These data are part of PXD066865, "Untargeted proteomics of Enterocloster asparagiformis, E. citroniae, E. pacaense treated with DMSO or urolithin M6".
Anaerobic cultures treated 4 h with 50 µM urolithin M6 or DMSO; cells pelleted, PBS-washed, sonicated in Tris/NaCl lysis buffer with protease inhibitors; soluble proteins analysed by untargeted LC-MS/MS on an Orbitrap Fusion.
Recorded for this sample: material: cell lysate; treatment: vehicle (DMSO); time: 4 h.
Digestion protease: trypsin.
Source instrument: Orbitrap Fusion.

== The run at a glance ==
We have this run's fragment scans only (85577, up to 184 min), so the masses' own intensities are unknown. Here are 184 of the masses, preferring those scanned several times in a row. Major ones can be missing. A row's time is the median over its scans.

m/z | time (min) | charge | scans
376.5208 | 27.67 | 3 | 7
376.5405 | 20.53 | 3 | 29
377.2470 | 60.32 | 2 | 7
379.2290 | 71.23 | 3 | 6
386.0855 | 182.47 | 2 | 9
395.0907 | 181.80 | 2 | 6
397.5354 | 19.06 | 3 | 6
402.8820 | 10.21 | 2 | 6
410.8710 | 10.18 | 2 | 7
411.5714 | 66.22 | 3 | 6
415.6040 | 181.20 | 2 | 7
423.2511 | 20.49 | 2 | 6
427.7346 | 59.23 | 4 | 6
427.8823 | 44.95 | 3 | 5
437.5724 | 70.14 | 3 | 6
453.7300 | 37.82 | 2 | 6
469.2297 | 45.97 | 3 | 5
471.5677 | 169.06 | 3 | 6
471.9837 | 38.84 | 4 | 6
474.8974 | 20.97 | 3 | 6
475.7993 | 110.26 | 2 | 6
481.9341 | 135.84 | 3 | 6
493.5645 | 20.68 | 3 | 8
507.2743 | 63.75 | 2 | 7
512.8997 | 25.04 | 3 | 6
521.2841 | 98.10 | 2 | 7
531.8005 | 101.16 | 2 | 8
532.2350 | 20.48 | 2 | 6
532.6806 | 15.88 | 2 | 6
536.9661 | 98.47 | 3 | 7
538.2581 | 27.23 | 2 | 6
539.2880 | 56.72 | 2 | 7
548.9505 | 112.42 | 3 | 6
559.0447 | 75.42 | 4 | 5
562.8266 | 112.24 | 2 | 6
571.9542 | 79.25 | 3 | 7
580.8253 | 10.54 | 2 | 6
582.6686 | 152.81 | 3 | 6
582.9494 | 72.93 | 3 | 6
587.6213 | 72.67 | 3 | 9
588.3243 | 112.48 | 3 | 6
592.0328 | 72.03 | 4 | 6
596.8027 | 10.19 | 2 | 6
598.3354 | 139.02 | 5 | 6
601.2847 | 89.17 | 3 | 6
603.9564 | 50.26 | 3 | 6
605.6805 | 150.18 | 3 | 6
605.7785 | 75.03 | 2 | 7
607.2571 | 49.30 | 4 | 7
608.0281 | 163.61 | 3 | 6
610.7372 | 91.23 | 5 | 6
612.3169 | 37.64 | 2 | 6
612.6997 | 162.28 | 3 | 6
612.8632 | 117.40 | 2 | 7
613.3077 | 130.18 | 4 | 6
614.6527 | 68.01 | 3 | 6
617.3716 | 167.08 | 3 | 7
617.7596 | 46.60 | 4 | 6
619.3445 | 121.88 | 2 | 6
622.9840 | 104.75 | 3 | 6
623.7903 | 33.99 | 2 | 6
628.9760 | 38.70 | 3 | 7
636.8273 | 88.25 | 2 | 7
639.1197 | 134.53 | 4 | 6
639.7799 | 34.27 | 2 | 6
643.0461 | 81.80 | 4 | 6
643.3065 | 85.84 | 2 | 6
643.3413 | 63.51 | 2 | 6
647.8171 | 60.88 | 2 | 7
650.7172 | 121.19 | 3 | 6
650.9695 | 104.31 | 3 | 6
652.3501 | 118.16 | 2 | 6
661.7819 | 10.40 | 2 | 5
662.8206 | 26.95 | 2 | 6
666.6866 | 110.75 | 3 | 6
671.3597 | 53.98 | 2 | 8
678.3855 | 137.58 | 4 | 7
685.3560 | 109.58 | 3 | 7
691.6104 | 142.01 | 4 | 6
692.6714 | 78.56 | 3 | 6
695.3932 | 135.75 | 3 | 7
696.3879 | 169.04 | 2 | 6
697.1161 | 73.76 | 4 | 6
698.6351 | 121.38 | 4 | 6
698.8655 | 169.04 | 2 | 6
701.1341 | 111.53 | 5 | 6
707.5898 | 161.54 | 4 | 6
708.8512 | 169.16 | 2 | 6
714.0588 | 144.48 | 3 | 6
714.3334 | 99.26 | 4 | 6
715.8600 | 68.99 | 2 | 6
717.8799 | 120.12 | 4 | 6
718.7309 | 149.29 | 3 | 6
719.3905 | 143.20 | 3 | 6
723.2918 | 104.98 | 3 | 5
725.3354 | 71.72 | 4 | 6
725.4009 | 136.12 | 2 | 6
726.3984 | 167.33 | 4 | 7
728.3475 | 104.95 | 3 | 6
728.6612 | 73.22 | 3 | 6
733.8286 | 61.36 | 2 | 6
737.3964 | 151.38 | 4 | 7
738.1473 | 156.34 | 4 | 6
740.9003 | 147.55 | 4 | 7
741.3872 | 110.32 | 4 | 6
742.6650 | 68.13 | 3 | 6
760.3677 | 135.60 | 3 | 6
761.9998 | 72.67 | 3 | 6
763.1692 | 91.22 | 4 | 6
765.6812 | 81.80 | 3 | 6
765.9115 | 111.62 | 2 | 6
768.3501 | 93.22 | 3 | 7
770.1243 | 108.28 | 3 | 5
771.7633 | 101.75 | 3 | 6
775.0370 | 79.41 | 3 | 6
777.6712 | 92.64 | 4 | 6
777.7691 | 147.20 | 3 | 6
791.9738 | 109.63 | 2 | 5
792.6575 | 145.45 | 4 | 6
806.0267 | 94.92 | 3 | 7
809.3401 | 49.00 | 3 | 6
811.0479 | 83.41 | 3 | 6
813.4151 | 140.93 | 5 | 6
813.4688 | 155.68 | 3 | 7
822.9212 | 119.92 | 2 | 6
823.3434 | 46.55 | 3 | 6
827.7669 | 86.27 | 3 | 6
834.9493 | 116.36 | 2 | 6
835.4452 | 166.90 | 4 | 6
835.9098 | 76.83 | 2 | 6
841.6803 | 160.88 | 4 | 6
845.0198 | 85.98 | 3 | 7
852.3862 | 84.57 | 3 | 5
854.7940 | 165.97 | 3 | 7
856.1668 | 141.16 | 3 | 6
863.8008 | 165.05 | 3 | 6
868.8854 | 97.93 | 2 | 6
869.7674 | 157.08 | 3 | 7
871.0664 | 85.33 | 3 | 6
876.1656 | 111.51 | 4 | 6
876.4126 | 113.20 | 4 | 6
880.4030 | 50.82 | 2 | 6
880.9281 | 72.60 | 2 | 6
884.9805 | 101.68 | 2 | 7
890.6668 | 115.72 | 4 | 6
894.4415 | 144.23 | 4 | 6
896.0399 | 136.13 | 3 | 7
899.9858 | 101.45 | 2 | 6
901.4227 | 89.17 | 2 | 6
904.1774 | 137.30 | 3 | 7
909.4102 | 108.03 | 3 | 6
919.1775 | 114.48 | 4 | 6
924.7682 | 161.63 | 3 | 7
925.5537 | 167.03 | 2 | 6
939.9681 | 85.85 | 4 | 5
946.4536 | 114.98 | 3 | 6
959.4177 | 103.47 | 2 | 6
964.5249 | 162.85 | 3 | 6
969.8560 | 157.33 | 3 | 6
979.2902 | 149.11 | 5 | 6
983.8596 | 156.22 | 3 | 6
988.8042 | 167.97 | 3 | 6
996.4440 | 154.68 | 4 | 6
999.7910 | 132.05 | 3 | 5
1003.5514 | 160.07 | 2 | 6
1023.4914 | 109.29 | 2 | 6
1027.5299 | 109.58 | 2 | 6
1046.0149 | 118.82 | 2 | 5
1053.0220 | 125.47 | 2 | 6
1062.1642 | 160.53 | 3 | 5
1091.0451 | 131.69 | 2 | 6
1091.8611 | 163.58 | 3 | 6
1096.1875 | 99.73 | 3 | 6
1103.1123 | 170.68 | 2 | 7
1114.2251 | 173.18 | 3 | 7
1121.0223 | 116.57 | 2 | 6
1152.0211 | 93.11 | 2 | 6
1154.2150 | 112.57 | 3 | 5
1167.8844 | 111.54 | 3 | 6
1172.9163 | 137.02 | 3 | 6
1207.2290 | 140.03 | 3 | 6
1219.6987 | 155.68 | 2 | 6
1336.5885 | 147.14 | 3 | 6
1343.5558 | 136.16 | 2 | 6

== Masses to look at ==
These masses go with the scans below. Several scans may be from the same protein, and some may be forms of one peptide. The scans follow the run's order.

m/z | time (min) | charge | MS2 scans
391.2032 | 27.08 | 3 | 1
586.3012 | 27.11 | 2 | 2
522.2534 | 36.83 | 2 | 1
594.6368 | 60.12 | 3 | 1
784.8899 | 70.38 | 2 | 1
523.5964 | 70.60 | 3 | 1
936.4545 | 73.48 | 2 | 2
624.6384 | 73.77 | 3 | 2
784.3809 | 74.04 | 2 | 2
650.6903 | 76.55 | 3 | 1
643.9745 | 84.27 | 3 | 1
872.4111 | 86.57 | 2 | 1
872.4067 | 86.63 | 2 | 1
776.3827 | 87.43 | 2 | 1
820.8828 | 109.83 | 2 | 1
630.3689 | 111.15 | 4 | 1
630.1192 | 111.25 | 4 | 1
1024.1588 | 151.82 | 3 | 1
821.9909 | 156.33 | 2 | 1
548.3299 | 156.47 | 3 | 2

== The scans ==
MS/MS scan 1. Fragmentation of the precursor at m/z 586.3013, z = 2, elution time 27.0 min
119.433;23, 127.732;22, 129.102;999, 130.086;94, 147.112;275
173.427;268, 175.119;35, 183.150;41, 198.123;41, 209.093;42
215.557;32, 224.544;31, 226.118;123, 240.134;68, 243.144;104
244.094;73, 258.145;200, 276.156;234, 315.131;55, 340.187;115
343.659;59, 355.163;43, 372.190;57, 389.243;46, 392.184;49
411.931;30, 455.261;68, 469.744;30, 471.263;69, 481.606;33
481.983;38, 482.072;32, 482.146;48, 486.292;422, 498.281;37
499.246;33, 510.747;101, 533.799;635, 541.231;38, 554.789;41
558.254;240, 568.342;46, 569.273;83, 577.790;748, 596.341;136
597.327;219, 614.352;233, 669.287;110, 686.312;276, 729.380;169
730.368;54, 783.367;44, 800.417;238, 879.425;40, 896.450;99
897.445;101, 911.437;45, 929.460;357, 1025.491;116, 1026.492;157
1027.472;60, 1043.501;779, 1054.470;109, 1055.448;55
Possible identities:
- KNEADQPLEK (prob. 0.99)
Protein: a variant or close relative of Ketol-acid reductoisomerase (NADP(+)) (ilvC, A0A3E2VDQ2, Enterocloster citroniae)
Explained peaks: 129.10 (y1-H2O) | 1043.50 (y9) | 577.79 (precursor-NH3^2) | 486.29 (y4) | 929.46 (y8) | 686.31 (b6) | 147.11 (y1) | 558.25 (b5) | 800.42 (y7) | 276.16 (y2) | 614.35 (y5) | 597.33 (y5-NH3) | 258.15 (y2-H2O) | 729.38 (y6) | 596.34 (y5-H2O) | 226.12 (b2-NH3) | 1025.49 (b9) | 340.19 (int. PLE) | 669.29 (b6-NH3) | 243.14 (b2) | 897.45 (b8 13C) | 896.45 (b8) | 130.09 (y1-NH3) | 244.09 (int. NE) | 343.66 (b6^2) | 372.19 (b3) | 315.13 (int. NEA) | 392.18 (b7^2) | 389.24 (y3) | 783.37 (b7) | 355.16 (b3-NH3) | 879.43 (b8-NH3) | 541.23 (b5-NH3)

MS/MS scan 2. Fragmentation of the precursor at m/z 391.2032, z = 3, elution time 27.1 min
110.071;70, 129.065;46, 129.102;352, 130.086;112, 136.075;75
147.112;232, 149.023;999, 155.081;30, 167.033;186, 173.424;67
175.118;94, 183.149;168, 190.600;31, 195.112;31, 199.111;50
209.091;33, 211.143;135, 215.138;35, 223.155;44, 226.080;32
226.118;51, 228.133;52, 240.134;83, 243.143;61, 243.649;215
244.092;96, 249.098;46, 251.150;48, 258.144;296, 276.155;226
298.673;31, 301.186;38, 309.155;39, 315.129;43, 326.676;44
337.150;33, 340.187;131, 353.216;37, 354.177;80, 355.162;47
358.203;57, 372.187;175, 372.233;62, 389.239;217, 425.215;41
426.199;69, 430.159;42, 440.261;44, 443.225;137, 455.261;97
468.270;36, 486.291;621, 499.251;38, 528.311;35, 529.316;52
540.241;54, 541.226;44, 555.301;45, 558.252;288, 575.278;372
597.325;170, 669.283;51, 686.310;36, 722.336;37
Same neutral mass as scan 1, in a different charge state and at about the same time. Shared peaks include that scan's b2, b3, b5, b6, y1, y2, y3 and y4.
Possible identities:
- KNEADQPLEK (prob. 0.99)
Protein: a variant or close relative of Ketol-acid reductoisomerase (NADP(+)) (ilvC, A0A3E2VDQ2, Enterocloster citroniae)
Explained peaks: 486.29 (y4) | 129.10 (y1-H2O) | 258.14 (y2-H2O) | 558.25 (b5) | 147.11 (y1) | 276.16 (y2) | 389.24 (y3) | 243.65 (y4^2) | 372.19 (b3) | 597.33 (y5-NH3) | 183.15 (int. PL-CO) | 443.23 (b4) | 211.14 (int. PL) | 340.19 (int. PLE) | 130.09 (y1-NH3) | 244.09 (int. NE) | 354.18 (b3-H2O) | 426.20 (b4-NH3) | 243.14 (b2) | 540.24 (b5-H2O) | 669.28 (b6-NH3) | 226.12 (b2-NH3) | 355.16 (b3-NH3) | 541.23 (b5-NH3) | 315.13 (int. NEA) | 430.16 (int. NEAD) | 425.22 (b4-H2O) | 686.31 (b6) | 226.08 (int. NE-H2O) | 298.67 (y5-H2O^2)

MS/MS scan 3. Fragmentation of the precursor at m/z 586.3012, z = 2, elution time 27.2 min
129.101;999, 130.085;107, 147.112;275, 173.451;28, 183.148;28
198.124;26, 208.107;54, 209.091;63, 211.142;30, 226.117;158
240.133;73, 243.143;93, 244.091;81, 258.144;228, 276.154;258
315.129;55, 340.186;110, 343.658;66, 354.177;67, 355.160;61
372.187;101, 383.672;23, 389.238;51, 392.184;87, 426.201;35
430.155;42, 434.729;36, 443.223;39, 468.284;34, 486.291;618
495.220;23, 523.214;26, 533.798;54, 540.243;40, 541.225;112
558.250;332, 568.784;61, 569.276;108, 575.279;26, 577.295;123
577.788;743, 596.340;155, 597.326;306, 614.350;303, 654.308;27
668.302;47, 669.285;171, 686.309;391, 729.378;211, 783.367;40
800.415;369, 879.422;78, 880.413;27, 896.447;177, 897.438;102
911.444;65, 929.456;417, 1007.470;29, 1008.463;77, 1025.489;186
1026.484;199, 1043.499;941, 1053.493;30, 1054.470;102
Same neutral mass as scan 2, in a different charge state and at about the same time. The peaks in common include scan 2's b3, b4, b5, b6, y1, y2, y3 and y4.
Possible identities:
- KNEADQPLEK (prob. 0.99)
Protein: a variant or close relative of Ketol-acid reductoisomerase (NADP(+)) (ilvC, A0A3E2VDQ2, Enterocloster citroniae)
Explained peaks: 129.10 (y1-H2O) | 1043.50 (y9) | 577.79 (precursor-NH3^2) | 486.29 (y4) | 929.46 (y8) | 686.31 (b6) | 800.42 (y7) | 558.25 (b5) | 597.33 (y5-NH3) | 614.35 (y5) | 147.11 (y1) | 276.15 (y2) | 258.14 (y2-H2O) | 729.38 (y6) | 1026.48 (b9 13C) | 1025.49 (b9) | 896.45 (b8) | 669.29 (b6-NH3) | 226.12 (b2-NH3) | 596.34 (y5-H2O) | 577.30 (precursor-H2O^2) | 541.23 (b5-NH3) | 340.19 (int. PLE) | 130.09 (y1-NH3) | 372.19 (b3) | 243.14 (b2) | 392.18 (b7^2) | 244.09 (int. NE) | 879.42 (b8-NH3) | 1008.46 (b9-NH3) | 354.18 (b3-H2O) | 343.66 (b6^2) | 911.44 (y8-H2O) | 355.16 (b3-NH3) | 315.13 (int. NEA) | 389.24 (y3) | 668.30 (b6-H2O) | 430.16 (int. NEAD) | 783.37 (b7) | 540.24 (b5-H2O) | 443.22 (b4) | 426.20 (b4-NH3) | 468.28 (y4-H2O) | 211.14 (int. PL) | 1007.47 (b9-H2O) | 183.15 (int. PL-CO) | 383.67 (b7-NH3^2)

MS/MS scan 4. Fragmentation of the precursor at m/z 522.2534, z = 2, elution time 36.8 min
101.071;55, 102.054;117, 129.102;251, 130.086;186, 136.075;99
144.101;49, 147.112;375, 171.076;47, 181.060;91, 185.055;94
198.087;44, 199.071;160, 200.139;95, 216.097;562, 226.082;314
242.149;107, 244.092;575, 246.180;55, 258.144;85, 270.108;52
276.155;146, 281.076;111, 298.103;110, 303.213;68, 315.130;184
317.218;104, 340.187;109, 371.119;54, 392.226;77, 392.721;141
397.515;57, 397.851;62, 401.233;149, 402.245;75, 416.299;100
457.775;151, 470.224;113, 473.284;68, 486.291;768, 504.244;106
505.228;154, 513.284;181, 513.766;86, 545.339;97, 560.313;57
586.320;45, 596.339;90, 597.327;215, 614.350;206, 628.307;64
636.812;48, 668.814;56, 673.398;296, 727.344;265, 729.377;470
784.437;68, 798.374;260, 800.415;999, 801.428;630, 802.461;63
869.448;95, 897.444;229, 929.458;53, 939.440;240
Compared with scan 2, the neutral mass is about 128.10 Da lighter. The peaks in common include scan 2's y1, y2 and y4. Shifted by that mass: scan 2's b3 to 244.09 (b2 here), b4 to 315.13 (b3 here).
Possible identities:
- NEADQPLEK (prob. 0.99)
Protein: a variant or close relative of Ketol-acid reductoisomerase (NADP(+)) (ilvC, A0A3E2VDQ2, Enterocloster citroniae)
Explained peaks: 800.42 (y7) | 486.29 (y4) | 244.09 (b2) | 216.10 (a2) | 729.38 (y6) | 147.11 (y1) | 226.08 (b2-H2O) | 129.10 (y1-H2O) | 597.33 (y5-NH3) | 614.35 (y5) | 130.09 (y1-NH3) | 315.13 (b3) | 276.16 (y2) | 102.05 (imm(E)) | 298.10 (b3-NH3) | 340.19 (int. PLE) | 596.34 (y5-H2O) | 258.14 (y2-H2O) | 101.07 (imm(Q)) | 929.46 (y8)

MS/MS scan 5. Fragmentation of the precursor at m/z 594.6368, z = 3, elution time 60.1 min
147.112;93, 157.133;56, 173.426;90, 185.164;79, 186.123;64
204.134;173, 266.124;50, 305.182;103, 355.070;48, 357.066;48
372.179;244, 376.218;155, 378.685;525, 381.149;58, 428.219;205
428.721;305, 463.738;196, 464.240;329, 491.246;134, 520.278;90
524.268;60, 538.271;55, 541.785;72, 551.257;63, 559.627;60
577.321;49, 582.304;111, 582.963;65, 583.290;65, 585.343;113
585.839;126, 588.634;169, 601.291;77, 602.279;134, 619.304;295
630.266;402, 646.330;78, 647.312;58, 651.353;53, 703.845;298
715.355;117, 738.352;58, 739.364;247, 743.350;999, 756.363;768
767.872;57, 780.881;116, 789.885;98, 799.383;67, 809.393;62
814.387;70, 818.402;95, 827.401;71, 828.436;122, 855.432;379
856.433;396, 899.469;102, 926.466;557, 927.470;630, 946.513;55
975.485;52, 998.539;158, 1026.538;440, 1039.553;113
Possible identities:
- GRGTPC[+58.0055]LIAVHQDATGK (prob. 0.90)
Protein: Ketol-acid reductoisomerase (NADP(+)) (ilvC, A0A3E2VDQ2, Enterocloster citroniae)
Explained peaks: 743.35 (b7) | 756.36 (y7) | 927.47 (b9) | 926.47 (y9) | 378.69 (y7^2) | 1026.54 (b10) | 630.27 (b6) | 856.43 (b8) | 855.43 (y8) | 464.24 (b9^2) | 428.72 (b8^2) | 703.85 (b13^2) | 619.30 (y6) | 739.36 (b14^2) | 372.18 (b7^2) | 428.22 (y8^2) | 463.74 (y9^2) | 204.13 (y2) | 588.63 (precursor-H2O^3) | 998.54 (a10) | 376.22 (y4) | 491.25 (y5) | 602.28 (y6-NH3) | 828.44 (a8) | 715.36 (a7) | 780.88 (b15-H2O^2) | 1039.55 (y10) | 582.30 (b11^2) | 305.18 (y3) | 789.89 (b15^2) | 818.40 (b16^2) | 147.11 (y1) | 520.28 (y10^2) | 646.33 (b12^2) | 601.29 (y6-H2O) | 186.12 (y2-H2O) | 809.39 (b16-H2O^2) | 381.15 (int. HQD) | 738.35 (y7-H2O) | 266.12 (int. HQ)

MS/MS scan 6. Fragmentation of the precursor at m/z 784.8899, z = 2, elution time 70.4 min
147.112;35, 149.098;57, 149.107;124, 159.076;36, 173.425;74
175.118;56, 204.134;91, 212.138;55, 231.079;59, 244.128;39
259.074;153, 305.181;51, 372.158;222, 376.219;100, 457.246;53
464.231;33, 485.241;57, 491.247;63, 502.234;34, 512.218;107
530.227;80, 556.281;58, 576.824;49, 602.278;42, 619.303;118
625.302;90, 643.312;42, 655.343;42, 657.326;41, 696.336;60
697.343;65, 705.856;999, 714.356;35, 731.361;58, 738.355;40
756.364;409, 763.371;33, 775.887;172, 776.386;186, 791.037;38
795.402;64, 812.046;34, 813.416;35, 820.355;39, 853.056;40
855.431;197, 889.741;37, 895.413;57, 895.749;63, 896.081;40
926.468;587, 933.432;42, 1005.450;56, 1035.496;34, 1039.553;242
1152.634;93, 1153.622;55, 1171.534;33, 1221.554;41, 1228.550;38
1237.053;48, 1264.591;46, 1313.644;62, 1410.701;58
Against scan 5, this peptide measures about 213.12 Da lighter. The peaks in common include that scan's y3, y4, y5, y6, y7, y8, y9 and y10. Moved by the same mass: that scan's b7 to 530.23 (b5 here), b8 to 643.31 (b6 here), b10 to 813.42 (b8 here).
Possible identities:
- GTPC[+58.0055]LIAVHQDATGK (prob. 0.90)
Protein: Ketol-acid reductoisomerase (NADP(+)) (ilvC, A0A3E2VDQ2, Enterocloster citroniae)
Explained peaks: 705.86 (y13^2) | 926.47 (y9) | 756.36 (y7) | 1039.55 (y10) | 372.16 (int. PC[+58.0055]L) | 855.43 (y8) | 776.39 (precursor-H2O^2 13C) | 775.89 (precursor-H2O^2) | 259.07 (int. PC[+58.0055]) | 619.30 (y6) | 512.22 (b5-H2O) | 376.22 (y4) | 1152.63 (y11) | 204.13 (y2) | 625.30 (b6-H2O) | 530.23 (b5) | 697.34 (y13-NH3^2) | 795.40 (b8-H2O) | 491.25 (y5) | 1313.64 (y12) | 696.34 (b7-H2O) | 231.08 (int. PC[+58.0055]-CO) | 1410.70 (y13) | 556.28 (int. PC[+58.0055]LIA) | 485.24 (int. PC[+58.0055]LI) | 305.18 (y3) | 576.82 (y11^2) | 1264.59 (b12) | 602.28 (y6-NH3) | 643.31 (b6) | 655.34 (int. PC[+58.0055]LIAV) | 657.33 (y12^2) | 738.36 (y7-H2O) | 159.08 (b2) | 147.11 (y1) | 813.42 (b8) | 502.23 (a5)

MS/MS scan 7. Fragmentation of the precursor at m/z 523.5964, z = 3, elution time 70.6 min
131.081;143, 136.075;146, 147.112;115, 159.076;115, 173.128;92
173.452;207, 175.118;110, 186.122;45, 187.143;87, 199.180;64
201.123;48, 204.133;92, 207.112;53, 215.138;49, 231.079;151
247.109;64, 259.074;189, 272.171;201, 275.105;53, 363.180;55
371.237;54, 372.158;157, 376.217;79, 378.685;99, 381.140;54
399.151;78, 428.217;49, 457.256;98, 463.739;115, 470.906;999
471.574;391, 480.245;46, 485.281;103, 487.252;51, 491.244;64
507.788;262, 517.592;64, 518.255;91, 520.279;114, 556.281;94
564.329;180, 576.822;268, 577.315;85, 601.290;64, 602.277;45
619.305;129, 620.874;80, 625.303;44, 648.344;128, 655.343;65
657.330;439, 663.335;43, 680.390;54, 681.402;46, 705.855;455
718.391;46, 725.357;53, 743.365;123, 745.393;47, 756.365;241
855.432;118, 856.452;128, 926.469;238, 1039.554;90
Same neutral mass as scan 6, in a different charge state and at about the same time. Shared peaks include that scan's y6, y7, y8, y9, y10, y11^2, y12^2 and y13^2.
Possible identities:
- GTPC[+58.0055]LIAVHQDATGK (prob. 0.90)
Protein: Ketol-acid reductoisomerase (NADP(+)) (ilvC, A0A3E2VDQ2, Enterocloster citroniae)
Explained peaks: 470.91 (y13^3) | 705.86 (y13^2) | 657.33 (y12^2) | 576.82 (y11^2) | 756.37 (y7) | 926.47 (y9) | 372.16 (int. PC[+58.0055]L) | 131.08 (a2) | 619.31 (y6) | 855.43 (y8) | 147.11 (y1) | 463.74 (y9^2) | 159.08 (b2) | 520.28 (y10^2) | 378.69 (y7^2) | 556.28 (int. PC[+58.0055]LIA) | 204.13 (y2) | 1039.55 (y10) | 376.22 (y4) | 655.34 (int. PC[+58.0055]LIAV) | 517.59 (precursor-H2O^3) | 601.29 (y6-H2O) | 491.24 (y5) | 428.22 (y8^2) | 602.28 (y6-NH3) | 186.12 (y2-H2O) | 625.30 (b6-H2O)

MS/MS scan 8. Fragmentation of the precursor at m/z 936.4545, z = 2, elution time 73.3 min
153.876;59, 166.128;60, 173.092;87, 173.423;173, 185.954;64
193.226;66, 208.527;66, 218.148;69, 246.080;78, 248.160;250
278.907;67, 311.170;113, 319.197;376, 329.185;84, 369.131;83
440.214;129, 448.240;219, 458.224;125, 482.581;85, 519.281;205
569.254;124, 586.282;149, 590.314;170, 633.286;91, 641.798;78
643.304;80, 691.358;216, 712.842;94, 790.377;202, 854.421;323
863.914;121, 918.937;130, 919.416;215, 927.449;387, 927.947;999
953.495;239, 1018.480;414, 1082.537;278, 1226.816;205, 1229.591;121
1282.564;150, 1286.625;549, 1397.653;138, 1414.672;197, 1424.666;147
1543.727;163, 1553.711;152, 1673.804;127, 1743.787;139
Possible identities:
- KAEEQGFEVYTAAEATK (prob. 0.99)
Protein: Ketol-acid reductoisomerase (NADP(+)) (ilvC, A0A3E2VDQ2, Enterocloster citroniae)
Explained peaks: 927.95 (precursor-NH3^2) | 1286.63 (y12) | 1018.48 (b9) | 927.45 (precursor-H2O^2) | 319.20 (y3) | 854.42 (y8) | 1082.54 (y10) | 248.16 (y2) | 953.50 (y9) | 448.24 (y4) | 691.36 (y7) | 919.42 (b8) | 519.28 (y5) | 790.38 (b7) | 1414.67 (y13) | 590.31 (y6) | 1543.73 (y14) | 1553.71 (b14) | 586.28 (b5) | 1424.67 (b13) | 1743.79 (y16) | 1397.65 (y13-NH3) | 440.21 (b4-H2O) | 458.22 (b4) | 569.25 (b5-NH3) | 1229.59 (y11) | 311.17 (b3-H2O) | 712.84 (b13^2) | 633.29 (b11-NH3^2) | 173.09 (int. TA) | 329.19 (b3) | 643.30 (b6) | 641.80 (b11^2)

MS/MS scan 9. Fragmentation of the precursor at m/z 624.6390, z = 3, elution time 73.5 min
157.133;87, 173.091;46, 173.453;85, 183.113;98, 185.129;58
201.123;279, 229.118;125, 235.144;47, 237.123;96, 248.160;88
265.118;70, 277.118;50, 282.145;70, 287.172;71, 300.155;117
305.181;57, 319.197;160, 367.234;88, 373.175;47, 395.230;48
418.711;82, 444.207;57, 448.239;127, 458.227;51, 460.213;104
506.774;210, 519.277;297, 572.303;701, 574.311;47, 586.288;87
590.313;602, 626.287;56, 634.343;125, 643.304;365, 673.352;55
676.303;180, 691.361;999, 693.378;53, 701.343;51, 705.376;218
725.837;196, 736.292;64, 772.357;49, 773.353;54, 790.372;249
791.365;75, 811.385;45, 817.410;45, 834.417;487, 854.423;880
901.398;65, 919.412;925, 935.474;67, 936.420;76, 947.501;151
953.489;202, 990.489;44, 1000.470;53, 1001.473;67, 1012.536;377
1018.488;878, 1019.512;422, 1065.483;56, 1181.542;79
Same neutral mass as scan 8, at another charge and at about the same time. Shared peaks include that scan's y2, y3, y4, y5, y6, y7, y8 and y9.
Possible identities:
- KAEEQGFEVYTAAEATK (prob. 0.99)
Protein: Ketol-acid reductoisomerase (NADP(+)) (ilvC, A0A3E2VDQ2, Enterocloster citroniae)
Explained peaks: 691.36 (y7) | 919.41 (b8) | 854.42 (y8) | 1018.49 (b9) | 572.30 (y6-H2O) | 590.31 (y6) | 643.30 (b6) | 519.28 (y5) | 790.37 (b7) | 953.49 (y9) | 319.20 (y3) | 448.24 (y4) | 460.21 (b8^2) | 183.11 (b2-NH3) | 237.12 (int. YT-CO) | 248.16 (y2) | 586.29 (b5) | 418.71 (y8-H2O^2) | 1181.54 (b10) | 265.12 (int. YT) | 935.47 (y9-H2O) | 1001.47 (b9-H2O 13C) | 901.40 (b8-H2O) | 673.35 (y7-H2O) | 773.35 (b7-NH3) | 1000.47 (b9-H2O) | 458.23 (b4) | 277.12 (int. FE) | 772.36 (y14^2) | 173.09 (int. TA) | 990.49 (a9)
Probable second peptide in the scan: EVAIEASELGTK/2 at m/z 623.83, with 229.12 (b2) | 300.16 (b3) | 305.18 (y3) | 634.34 (y6) | 705.38 (y7) | 834.42 (y8) | 947.50 (y9)

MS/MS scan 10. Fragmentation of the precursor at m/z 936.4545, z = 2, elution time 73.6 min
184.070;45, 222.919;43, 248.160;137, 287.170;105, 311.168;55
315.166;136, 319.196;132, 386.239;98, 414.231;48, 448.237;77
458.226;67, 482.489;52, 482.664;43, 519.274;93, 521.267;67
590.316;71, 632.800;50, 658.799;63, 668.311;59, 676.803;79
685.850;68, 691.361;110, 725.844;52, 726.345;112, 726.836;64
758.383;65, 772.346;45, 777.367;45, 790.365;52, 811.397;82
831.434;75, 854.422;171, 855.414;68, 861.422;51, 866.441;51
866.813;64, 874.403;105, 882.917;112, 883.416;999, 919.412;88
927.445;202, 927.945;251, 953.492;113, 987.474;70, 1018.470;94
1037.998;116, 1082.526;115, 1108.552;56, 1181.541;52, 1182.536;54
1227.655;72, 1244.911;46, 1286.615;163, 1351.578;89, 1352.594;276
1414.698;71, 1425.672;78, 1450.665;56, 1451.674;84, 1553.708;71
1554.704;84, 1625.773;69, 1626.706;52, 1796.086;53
The same precursor as scan 8 and at about the same time. Shared peaks include scan 8's y5, y6, y7, y8, y9, y10, y12 and y13.
Possible identities:
- KAEEQGFEVYTAAEATK (prob. 0.99)
Protein: Ketol-acid reductoisomerase (NADP(+)) (ilvC, A0A3E2VDQ2, Enterocloster citroniae)
Explained peaks: 927.95 (precursor-NH3^2) | 927.45 (precursor-H2O^2) | 854.42 (y8) | 1286.62 (y12) | 248.16 (y2) | 319.20 (y3) | 1082.53 (y10) | 953.49 (y9) | 691.36 (y7) | 1018.47 (b9) | 519.27 (y5) | 919.41 (b8) | 1554.70 (b14 13C) | 448.24 (y4) | 1414.70 (y13) | 1553.71 (b14) | 590.32 (y6) | 458.23 (b4) | 668.31 (b12-H2O^2) | 311.17 (b3-H2O) | 1182.54 (b10 13C) | 1181.54 (b10) | 790.37 (b7) | 632.80 (b11-H2O^2) | 777.37 (b14^2)

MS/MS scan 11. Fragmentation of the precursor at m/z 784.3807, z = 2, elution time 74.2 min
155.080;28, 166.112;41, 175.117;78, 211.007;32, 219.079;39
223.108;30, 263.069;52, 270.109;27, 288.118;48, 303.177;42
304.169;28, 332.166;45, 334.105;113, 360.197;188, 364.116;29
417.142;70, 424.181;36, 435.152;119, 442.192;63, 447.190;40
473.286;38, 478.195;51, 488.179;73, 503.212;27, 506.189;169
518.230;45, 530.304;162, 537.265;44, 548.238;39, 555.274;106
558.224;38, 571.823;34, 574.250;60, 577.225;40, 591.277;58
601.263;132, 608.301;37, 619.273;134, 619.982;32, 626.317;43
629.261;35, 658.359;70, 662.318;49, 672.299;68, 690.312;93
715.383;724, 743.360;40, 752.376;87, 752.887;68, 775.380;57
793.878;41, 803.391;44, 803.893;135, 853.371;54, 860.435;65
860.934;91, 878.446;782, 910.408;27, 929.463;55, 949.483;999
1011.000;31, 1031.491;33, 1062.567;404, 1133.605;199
Possible identities:
- ATDM[Oxidation]ALAYGQGIGGAR (prob. 0.99)
Protein: Ketol-acid reductoisomerase (NADP(+)) (ilvC, A0A3E2VDQ2, Enterocloster citroniae)
Explained peaks: 949.48 (y10) | 878.45 (y9) | 715.38 (y8) | 1062.57 (y11) | 1133.61 (y12) | 360.20 (y4) | 506.19 (b5) | 530.30 (y6) | 619.27 (b6) | 601.26 (b6-H2O) | 435.15 (b4) | 334.11 (int. DM[Oxidation]A) | 555.27 (b6-CH4SO) | 690.31 (b7) | 752.38 (precursor-CH4SO^2) | 175.12 (y1) | 488.18 (b5-H2O) | 658.36 (y7) | 417.14 (b4-H2O) | 672.30 (b7-H2O) | 442.19 (b5-CH4SO) | 591.28 (a6) | 775.38 (precursor-H2O^2) | 853.37 (b8) | 263.07 (int. DM[Oxidation]) | 478.20 (a5) | 662.32 (a7) | 288.12 (b3) | 332.17 (int. M[Oxidation]AL) | 626.32 (b7-CH4SO) | 303.18 (y3) | 447.19 (int. DM[Oxidation]AL) | 219.08 (int. M[Oxidation]A) | 473.29 (y5) | 364.12 (int. TDM[Oxidation]) | 155.08 (b2-H2O) | 270.11 (b3-H2O)

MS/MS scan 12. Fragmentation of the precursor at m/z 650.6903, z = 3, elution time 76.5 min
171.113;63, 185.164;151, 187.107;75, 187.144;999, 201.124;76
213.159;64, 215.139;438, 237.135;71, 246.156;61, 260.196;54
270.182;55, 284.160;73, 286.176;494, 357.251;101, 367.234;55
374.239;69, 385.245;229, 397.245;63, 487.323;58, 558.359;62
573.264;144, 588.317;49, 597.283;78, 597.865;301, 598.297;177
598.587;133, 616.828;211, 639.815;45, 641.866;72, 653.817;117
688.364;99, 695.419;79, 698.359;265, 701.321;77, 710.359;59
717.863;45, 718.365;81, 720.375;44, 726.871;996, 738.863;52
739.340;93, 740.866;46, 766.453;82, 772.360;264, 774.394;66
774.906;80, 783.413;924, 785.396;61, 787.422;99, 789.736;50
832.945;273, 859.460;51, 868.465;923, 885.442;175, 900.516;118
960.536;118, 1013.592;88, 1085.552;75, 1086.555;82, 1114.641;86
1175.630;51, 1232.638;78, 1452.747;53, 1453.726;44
Possible identities:
- TIAVIGYGSQGHAHALNLK (prob. 0.99)
Protein: Ketol-acid reductoisomerase (NADP(+)) (ilvC, A0A3E2VDQ2, Enterocloster citroniae)
Explained peaks: 187.14 (a2) | 726.87 (y14^2) | 783.41 (y15^2) | 868.47 (y17^2) | 286.18 (b3) | 215.14 (b2) | 832.95 (y16^2) | 698.36 (y13^2) | 385.25 (b4) | 616.83 (y12^2) | 185.16 (int. VI-CO) | 960.54 (y9) | 357.25 (a4) | 766.45 (y7) | 774.91 (y15-NH3^2) | 695.42 (y6) | 1232.64 (y12) | 374.24 (y3) | 213.16 (int. VI) | 171.11 (int. AV) | 558.36 (y5) | 487.32 (y4) | 367.23 (b4-H2O) | 270.18 (int. VIG) | 260.20 (y2) | 859.46 (y17-H2O^2) | 1175.63 (y11) | 588.32 (y11^2) | 717.86 (y14-H2O^2)

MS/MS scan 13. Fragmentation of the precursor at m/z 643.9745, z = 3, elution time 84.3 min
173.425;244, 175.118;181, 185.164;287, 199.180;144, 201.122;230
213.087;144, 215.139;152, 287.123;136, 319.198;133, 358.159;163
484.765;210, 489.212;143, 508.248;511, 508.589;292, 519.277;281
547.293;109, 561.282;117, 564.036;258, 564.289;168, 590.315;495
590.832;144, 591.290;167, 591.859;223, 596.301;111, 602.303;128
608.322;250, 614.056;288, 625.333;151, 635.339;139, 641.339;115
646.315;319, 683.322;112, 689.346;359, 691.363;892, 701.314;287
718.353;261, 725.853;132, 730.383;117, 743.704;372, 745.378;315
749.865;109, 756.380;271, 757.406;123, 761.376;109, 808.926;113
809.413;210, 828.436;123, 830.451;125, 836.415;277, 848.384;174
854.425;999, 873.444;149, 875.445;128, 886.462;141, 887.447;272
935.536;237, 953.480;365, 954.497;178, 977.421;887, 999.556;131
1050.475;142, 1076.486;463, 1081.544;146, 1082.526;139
Compared with scan 9, the neutral mass is about 58.01 Da heavier. Shared peaks include scan 9's y3, y5, y6, y7, y8 and y9. Moved by the same mass, divided by the ion's charge: scan 9's b6 to 701.31, b7 to 848.38, b8 to 977.42, b8^2 to 489.21, b9 to 1076.49.
Possible identities:
- K[Carboxymethyl]AEEQGFEVYTAAEATK (prob. 0.70)
Protein: Ketol-acid reductoisomerase (NADP(+)) (ilvC, A0A3E2VDQ2, Enterocloster citroniae), if the peptide is right
Explained peaks: 854.43 (y8) | 691.36 (y7) | 977.42 (b8) | 590.32 (y6) | 1076.49 (b9) | 953.48 (y9) | 701.31 (b6) | 519.28 (y5) | 836.42 (y8-H2O) | 848.38 (b7) | 489.21 (b8^2) | 1082.53 (y10) | 319.20 (y3)

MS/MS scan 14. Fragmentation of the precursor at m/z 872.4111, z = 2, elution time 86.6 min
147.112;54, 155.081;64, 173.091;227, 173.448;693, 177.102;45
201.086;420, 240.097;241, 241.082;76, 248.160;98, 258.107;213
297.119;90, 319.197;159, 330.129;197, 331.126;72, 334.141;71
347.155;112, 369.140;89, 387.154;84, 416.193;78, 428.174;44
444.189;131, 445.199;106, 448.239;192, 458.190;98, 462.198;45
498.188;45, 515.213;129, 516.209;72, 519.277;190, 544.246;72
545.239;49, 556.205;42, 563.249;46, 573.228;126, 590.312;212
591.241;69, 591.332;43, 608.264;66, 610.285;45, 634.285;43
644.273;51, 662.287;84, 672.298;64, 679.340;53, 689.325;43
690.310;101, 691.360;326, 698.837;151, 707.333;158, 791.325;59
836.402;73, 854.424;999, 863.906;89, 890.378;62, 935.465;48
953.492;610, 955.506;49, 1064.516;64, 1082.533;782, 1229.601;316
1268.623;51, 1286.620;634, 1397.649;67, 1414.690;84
Against scan 8, the neutral mass is about 128.09 Da lighter. Recurring here: scan 8's y6, y7, y8, y9, y10, y11, y12 and y13. Shifted by that mass: scan 8's b4 to 330.13 (b3 here), b5 to 458.19 (b4 here), b6 to 515.21 (b5 here), b8 to 791.33 (b7 here).
Possible identities:
- AEEQGFEVYTAAEATK (prob. 0.99)
Protein: Ketol-acid reductoisomerase (NADP(+)) (ilvC, A0A3E2VDQ2, Enterocloster citroniae)
Explained peaks: 854.42 (y8) | 1082.53 (y10) | 1286.62 (y12) | 953.49 (y9) | 201.09 (b2) | 691.36 (y7) | 1229.60 (y11) | 240.10 (int. EQ-H2O) | 173.09 (a2) | 258.11 (int. EQ) | 590.31 (y6) | 330.13 (b3) | 448.24 (y4) | 519.28 (y5) | 319.20 (y3) | 698.84 (y13-H2O^2) | 515.21 (b5) | 458.19 (b4) | 248.16 (y2) | 1414.69 (y13) | 334.14 (int. GFE) | 1397.65 (y13-NH3) | 1064.52 (y10-H2O) | 791.33 (b7) | 147.11 (y1) | 1268.62 (y12-H2O) | 462.20 (int. EQGF)

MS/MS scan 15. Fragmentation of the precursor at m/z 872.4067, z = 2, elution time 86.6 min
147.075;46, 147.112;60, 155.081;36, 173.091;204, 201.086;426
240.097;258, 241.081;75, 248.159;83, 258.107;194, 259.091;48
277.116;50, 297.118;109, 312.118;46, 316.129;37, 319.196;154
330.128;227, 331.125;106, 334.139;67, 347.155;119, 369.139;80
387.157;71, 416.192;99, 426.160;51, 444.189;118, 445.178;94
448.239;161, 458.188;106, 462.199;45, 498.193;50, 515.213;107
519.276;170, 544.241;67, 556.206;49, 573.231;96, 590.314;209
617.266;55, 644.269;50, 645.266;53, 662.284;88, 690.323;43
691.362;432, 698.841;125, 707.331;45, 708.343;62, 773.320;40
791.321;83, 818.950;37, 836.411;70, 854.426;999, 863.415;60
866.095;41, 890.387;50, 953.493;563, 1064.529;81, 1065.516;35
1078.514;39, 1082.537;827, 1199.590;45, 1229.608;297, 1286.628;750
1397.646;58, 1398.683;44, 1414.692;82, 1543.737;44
Same precursor as scan 14 and at about the same time. The peaks in common include scan 14's y6, y7, y8, y9, y10, y11, y12 and y13.
Possible identities:
- AEEQGFEVYTAAEATK (prob. 0.99)
Protein: Ketol-acid reductoisomerase (NADP(+)) (ilvC, A0A3E2VDQ2, Enterocloster citroniae)
Explained peaks: 854.43 (y8) | 1082.54 (y10) | 1286.63 (y12) | 953.49 (y9) | 691.36 (y7) | 201.09 (b2) | 1229.61 (y11) | 240.10 (int. EQ-H2O) | 330.13 (b3) | 590.31 (y6) | 173.09 (a2) | 258.11 (int. EQ) | 519.28 (y5) | 448.24 (y4) | 319.20 (y3) | 698.84 (y13-H2O^2) | 515.21 (b5) | 458.19 (b4) | 662.28 (b6) | 791.32 (b7) | 248.16 (y2) | 1414.69 (y13) | 1064.53 (y10-H2O) | 241.08 (int. EE-H2O) | 836.41 (y8-H2O) | 334.14 (int. GFE) | 863.42 (precursor-H2O^2) | 147.11 (y1) | 1397.65 (y13-NH3) | 644.27 (b6-H2O) | 277.12 (int. FE) | 890.39 (b8) | 259.09 (int. EE) | 312.12 (b3-H2O) | 462.20 (int. EQGF) | 1543.74 (y14) | 773.32 (b7-H2O) | 316.13 (int. GFE-H2O) | 1065.52 (y10-NH3)

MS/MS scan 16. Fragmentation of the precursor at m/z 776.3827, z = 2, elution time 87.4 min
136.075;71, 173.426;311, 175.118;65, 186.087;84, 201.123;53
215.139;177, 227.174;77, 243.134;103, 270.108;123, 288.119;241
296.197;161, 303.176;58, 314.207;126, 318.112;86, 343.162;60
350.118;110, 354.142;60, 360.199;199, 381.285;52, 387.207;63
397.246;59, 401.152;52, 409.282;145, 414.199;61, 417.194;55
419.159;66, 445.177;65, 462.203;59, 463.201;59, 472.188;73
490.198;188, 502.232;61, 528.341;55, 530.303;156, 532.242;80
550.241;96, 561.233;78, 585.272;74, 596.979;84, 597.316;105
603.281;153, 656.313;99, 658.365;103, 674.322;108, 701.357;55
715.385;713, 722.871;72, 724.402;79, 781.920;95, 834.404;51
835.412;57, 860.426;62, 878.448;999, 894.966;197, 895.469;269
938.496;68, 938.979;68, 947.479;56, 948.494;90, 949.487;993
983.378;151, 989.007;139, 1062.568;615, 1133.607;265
Relative to scan 11, the neutral mass is about 16.00 Da lighter. The peaks in common include scan 11's y4, y6, y7, y8, y9, y10, y11 and y12. Shifted by that mass: scan 11's b4 to 419.16, b5 to 490.20, b6 to 603.28, b7 to 674.32.
Possible identities:
- ATDMALAYGQGIGGAR (prob. 0.99)
Protein: Ketol-acid reductoisomerase (NADP(+)) (ilvC, A0A3E2VDQ2, Enterocloster citroniae)
Explained peaks: 878.45 (y9) | 949.49 (y10) | 715.39 (y8) | 1062.57 (y11) | 1133.61 (y12) | 288.12 (b3) | 360.20 (y4) | 490.20 (b5) | 530.30 (y6) | 603.28 (b6) | 270.11 (b3-H2O) | 674.32 (b7) | 658.37 (y7) | 656.31 (b7-H2O) | 318.11 (int. DMA) | 186.09 (int. GQ) | 585.27 (b6-H2O) | 472.19 (b5-H2O) | 136.08 (imm(Y)) | 419.16 (b4) | 175.12 (y1) | 387.21 (int. MALA) | 462.20 (a5) | 303.18 (y3) | 401.15 (b4-H2O)

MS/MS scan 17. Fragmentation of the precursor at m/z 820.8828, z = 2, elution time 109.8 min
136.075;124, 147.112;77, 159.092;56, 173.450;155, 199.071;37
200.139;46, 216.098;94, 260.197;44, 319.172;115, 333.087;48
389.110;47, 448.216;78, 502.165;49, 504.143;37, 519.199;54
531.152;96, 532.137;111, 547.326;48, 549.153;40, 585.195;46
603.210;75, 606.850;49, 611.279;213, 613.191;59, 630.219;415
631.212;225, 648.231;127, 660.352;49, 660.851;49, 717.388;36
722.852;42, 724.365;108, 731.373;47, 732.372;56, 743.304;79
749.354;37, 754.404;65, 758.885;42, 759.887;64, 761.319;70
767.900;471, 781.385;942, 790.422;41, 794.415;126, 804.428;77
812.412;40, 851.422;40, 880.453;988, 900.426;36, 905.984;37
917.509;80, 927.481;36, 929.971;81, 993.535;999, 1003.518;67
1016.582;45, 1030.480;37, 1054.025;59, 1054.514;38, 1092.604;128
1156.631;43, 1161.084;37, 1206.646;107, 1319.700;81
Possible identities:
- ESGC[+58.0055]NVIVGLYEGSR (prob. 0.90)
Protein: Ketol-acid reductoisomerase (NADP(+)) (ilvC, A0A3E2VDQ2, Enterocloster citroniae)
Explained peaks: 993.54 (y9) | 880.45 (y8) | 781.39 (y7) | 630.22 (b6-H2O) | 611.28 (y5) | 1092.60 (y10) | 648.23 (b6) | 136.08 (imm(Y)) | 319.17 (y3) | 532.14 (b5-NH3) | 724.37 (y6) | 1206.65 (y11) | 531.15 (b5-H2O) | 743.30 (b7-H2O) | 448.22 (y4) | 761.32 (b7) | 333.09 (int. GC[+58.0055]N) | 199.07 (b2-H2O) | 1030.48 (b10)

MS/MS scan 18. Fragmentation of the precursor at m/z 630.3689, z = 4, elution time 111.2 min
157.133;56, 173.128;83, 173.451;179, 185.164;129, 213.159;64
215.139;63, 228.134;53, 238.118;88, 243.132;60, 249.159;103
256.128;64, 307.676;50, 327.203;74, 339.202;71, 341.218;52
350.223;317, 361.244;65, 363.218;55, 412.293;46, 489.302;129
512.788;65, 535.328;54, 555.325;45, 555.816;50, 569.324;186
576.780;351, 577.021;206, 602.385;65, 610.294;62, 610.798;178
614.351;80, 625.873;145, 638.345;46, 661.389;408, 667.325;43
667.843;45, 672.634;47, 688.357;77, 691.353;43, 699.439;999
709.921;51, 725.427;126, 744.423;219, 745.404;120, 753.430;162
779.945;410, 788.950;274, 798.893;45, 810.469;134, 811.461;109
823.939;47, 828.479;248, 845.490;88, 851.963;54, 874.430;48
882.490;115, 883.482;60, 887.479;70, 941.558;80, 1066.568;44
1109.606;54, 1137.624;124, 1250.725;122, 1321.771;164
Possible identities:
- VLGGIPHNVHLIAPSAIEPIQTLK isolated at M+1 (prob. 0.99)
Protein: DUF1846 domain-containing protein (WMQ36_18895, A0ABV1D9H9, Enterocloster hominis)
Explained peaks: 699.44 (y6) | 779.95 (b16-H2O^2) | 661.39 (b13^2) | 350.22 (y6^2) | 788.95 (b16^2) | 828.48 (y7) | 744.42 (b15-H2O^2) | 569.32 (b11^2) | 1321.77 (b13) | 753.43 (b15^2) | 625.87 (b12^2) | 810.47 (y7-H2O) | 489.30 (y4) | 185.16 (a2) | 1250.73 (b12) | 811.46 (y7-NH3) | 845.49 (b17^2) | 238.12 (int. APS-H2O) | 941.56 (y8) | 327.20 (b4) | 339.20 (int. PIQ) | 512.79 (b10^2) | 361.24 (y3) | 602.39 (y5) | 256.13 (int. APS) | 213.16 (b2) | 215.14 (int. TL) | 243.13 (int. IE) | 228.13 (int. LGG) | 341.22 (y6-H2O^2) | 709.92 (b14^2)

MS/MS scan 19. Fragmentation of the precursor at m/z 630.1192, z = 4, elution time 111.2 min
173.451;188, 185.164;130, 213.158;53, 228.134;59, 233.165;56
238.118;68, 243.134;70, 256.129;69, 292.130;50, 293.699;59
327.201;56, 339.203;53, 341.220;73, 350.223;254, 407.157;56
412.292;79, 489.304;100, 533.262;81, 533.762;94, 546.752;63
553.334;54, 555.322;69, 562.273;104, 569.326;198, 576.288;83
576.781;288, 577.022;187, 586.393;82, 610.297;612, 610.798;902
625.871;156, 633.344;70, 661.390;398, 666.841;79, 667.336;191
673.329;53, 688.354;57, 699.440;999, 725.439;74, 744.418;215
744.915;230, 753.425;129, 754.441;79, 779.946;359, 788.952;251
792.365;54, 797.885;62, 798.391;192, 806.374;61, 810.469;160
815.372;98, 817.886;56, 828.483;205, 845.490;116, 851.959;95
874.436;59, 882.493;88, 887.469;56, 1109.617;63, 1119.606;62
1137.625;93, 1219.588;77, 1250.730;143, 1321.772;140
Possible identities:
- VLGGIPHNVHLIAPSAIEPIQTLK (prob. 0.90)
Protein: DUF1846 domain-containing protein (WMQ36_18895, A0ABV1D9H9, Enterocloster hominis)
Explained peaks: 699.44 (y6) | 661.39 (b13^2) | 779.95 (b16-H2O^2) | 350.22 (y6^2) | 788.95 (b16^2) | 744.92 (b15-NH3^2) | 744.42 (b15-H2O^2) | 828.48 (y7) | 569.33 (b11^2) | 810.47 (y7-H2O) | 625.87 (b12^2) | 1250.73 (b12) | 1321.77 (b13) | 185.16 (a2) | 753.43 (b15^2) | 845.49 (b17^2) | 489.30 (y4) | 341.22 (y6-H2O^2) | 243.13 (int. IE) | 256.13 (int. APS) | 238.12 (int. APS-H2O) | 228.13 (int. LGG) | 327.20 (b4) | 553.33 (int. PIQTL) | 213.16 (b2) | 339.20 (int. PIQ)

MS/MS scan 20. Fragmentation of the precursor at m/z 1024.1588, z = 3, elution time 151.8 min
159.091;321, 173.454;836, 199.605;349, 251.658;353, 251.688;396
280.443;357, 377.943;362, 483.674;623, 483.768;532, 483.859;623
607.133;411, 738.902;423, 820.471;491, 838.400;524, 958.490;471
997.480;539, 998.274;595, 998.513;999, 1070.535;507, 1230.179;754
Possible identities: no peptide assigned

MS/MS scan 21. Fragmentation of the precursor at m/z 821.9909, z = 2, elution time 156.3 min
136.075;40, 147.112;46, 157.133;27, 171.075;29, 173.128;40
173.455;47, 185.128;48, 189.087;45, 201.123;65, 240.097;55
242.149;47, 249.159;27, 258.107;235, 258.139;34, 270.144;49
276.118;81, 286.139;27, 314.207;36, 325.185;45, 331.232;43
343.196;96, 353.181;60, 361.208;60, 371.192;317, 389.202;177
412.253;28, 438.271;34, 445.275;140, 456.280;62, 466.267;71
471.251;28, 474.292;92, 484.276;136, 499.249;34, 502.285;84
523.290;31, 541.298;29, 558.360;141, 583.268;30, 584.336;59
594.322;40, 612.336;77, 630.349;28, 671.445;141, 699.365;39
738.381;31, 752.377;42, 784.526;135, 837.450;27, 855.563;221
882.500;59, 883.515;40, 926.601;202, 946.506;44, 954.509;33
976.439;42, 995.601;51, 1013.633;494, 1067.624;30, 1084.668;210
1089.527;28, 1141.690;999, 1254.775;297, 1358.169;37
Possible identities:
- TSSLLGASAALLLNAIK (prob. 0.99)
Protein: DUF1846 domain-containing protein (WMQ36_18895, A0ABV1D9H9, Enterocloster hominis)
Explained peaks: 1141.69 (y12) | 1013.63 (y10) | 371.19 (b4-H2O) | 1254.78 (y13) | 258.11 (b3-H2O) | 855.56 (y8) | 1084.67 (y11) | 926.60 (y9) | 389.20 (b4) | 558.36 (y5) | 671.45 (y6) | 445.28 (y4) | 484.28 (b5-H2O) | 784.53 (y7) | 343.20 (int. SAAL) | 474.29 (a5) | 502.29 (b5) | 276.12 (b3) | 612.34 (b7-H2O) | 201.12 (int. SL) | 361.21 (a4) | 185.13 (int. AL) | 242.15 (int. LGA) | 147.11 (y1) | 189.09 (b2) | 331.23 (y3) | 173.13 (int. SL-CO) | 699.37 (b8-H2O) | 314.21 (y3-NH3) | 541.30 (b6-H2O) | 171.08 (b2-H2O) | 630.35 (b7) | 412.25 (int. LLNA) | 157.13 (int. AL-CO)

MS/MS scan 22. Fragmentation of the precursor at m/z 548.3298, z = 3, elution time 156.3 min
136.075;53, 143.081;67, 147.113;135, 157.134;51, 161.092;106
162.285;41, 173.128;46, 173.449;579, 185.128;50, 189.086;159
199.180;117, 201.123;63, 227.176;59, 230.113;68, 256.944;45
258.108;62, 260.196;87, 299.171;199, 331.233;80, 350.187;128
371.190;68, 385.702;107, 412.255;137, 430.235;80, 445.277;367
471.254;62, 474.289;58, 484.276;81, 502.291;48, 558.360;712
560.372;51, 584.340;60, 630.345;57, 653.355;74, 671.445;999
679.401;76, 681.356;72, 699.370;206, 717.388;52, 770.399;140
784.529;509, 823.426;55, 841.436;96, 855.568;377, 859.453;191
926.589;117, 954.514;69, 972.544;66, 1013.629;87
The same neutral mass as scan 21, at another charge and at about the same time. Recurring here: that scan's y1, y3, y4, y5, y6, y7, y8 and y10.
Possible identities:
- TSSLLGASAALLLNAIK (prob. 0.99)
Protein: DUF1846 domain-containing protein (WMQ36_18895, A0ABV1D9H9, Enterocloster hominis)
Explained peaks: 671.45 (y6) | 558.36 (y5) | 784.53 (y7) | 855.57 (y8) | 445.28 (y4) | 699.37 (b8-H2O) | 299.17 (int. LNA) | 859.45 (b10) | 189.09 (b2) | 770.40 (b9-H2O) | 412.26 (int. LLNA) | 147.11 (y1) | 199.18 (int. LL-CO) | 161.09 (a2) | 841.44 (b10-H2O) | 1013.63 (y10) | 260.20 (y2) | 484.28 (b5-H2O) | 331.23 (y3) | 230.11 (int. ASA) | 371.19 (b4-H2O) | 143.08 (int. AA) | 972.54 (b11) | 201.12 (int. SL) | 258.11 (b3-H2O) | 227.18 (int. LL) | 474.29 (a5) | 630.35 (b7) | 157.13 (int. AL-CO) | 185.13 (int. AL) | 502.29 (b5) | 173.13 (int. SL-CO)

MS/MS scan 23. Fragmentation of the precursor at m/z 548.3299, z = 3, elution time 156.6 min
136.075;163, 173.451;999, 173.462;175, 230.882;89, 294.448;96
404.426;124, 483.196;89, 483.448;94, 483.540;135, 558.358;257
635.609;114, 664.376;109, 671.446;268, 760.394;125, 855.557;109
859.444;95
Same precursor as scan 22 and at about the same time. Shared peaks include that scan's b10, y5, y6 and y8.
Possible identities:
- TSSLLGASAALLLNAIK (prob. 0.90)
Protein: DUF1846 domain-containing protein (WMQ36_18895, A0ABV1D9H9, Enterocloster hominis)
Explained peaks: 671.45 (y6) | 558.36 (y5) | 855.56 (y8) | 859.44 (b10)

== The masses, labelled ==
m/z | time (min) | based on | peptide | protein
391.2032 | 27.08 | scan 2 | KNEADQPLEK | a variant or close relative of ilvC
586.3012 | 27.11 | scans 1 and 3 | KNEADQPLEK | a variant or close relative of ilvC
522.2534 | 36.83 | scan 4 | NEADQPLEK | a variant or close relative of ilvC
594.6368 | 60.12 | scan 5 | GRGTPC[+58.0055]LIAVHQDATGK | ilvC
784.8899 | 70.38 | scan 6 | GTPC[+58.0055]LIAVHQDATGK | ilvC
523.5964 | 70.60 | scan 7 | GTPC[+58.0055]LIAVHQDATGK | ilvC
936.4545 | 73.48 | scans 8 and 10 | KAEEQGFEVYTAAEATK | ilvC
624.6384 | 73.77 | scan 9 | KAEEQGFEVYTAAEATK | ilvC
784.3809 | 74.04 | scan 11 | ATDM[Oxidation]ALAYGQGIGGAR | ilvC
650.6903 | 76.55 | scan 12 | TIAVIGYGSQGHAHALNLK | ilvC
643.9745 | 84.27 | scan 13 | K[Carboxymethyl]AEEQGFEVYTAAEATK (uncertain) | ilvC, if the peptide is right
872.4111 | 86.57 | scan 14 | AEEQGFEVYTAAEATK | ilvC
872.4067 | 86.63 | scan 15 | AEEQGFEVYTAAEATK | ilvC
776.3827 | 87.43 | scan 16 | ATDMALAYGQGIGGAR | ilvC
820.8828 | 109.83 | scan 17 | ESGC[+58.0055]NVIVGLYEGSR | ilvC
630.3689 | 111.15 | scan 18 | VLGGIPHNVHLIAPSAIEPIQTLK isolated at M+1 | DUF1846 domain-containing protein (A0ABV1D9H9)
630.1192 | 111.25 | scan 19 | VLGGIPHNVHLIAPSAIEPIQTLK | DUF1846 domain-containing protein (A0ABV1D9H9)
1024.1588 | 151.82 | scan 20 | not assigned | -
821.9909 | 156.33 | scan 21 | TSSLLGASAALLLNAIK | DUF1846 domain-containing protein (A0ABV1D9H9)
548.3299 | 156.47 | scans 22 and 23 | TSSLLGASAALLLNAIK | DUF1846 domain-containing protein (A0ABV1D9H9)

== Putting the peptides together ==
- Scans 1, 2, 3, 4, 5, 6, 7, 8, 9, 10, 11, 12, 14, 15, 16 and 17: 9 peptides of Ketol-acid reductoisomerase (NADP(+)) (ilvC, A0A3E2VDQ2, Enterocloster citroniae) or of its close relatives. Scan 13 may belong here too.
- Scans 18, 19, 21, 22 and 23: 2 peptides of DUF1846 domain-containing protein (WMQ36_18895, A0ABV1D9H9, Enterocloster hominis). These scans cover residues 373-413 of its 492 residues.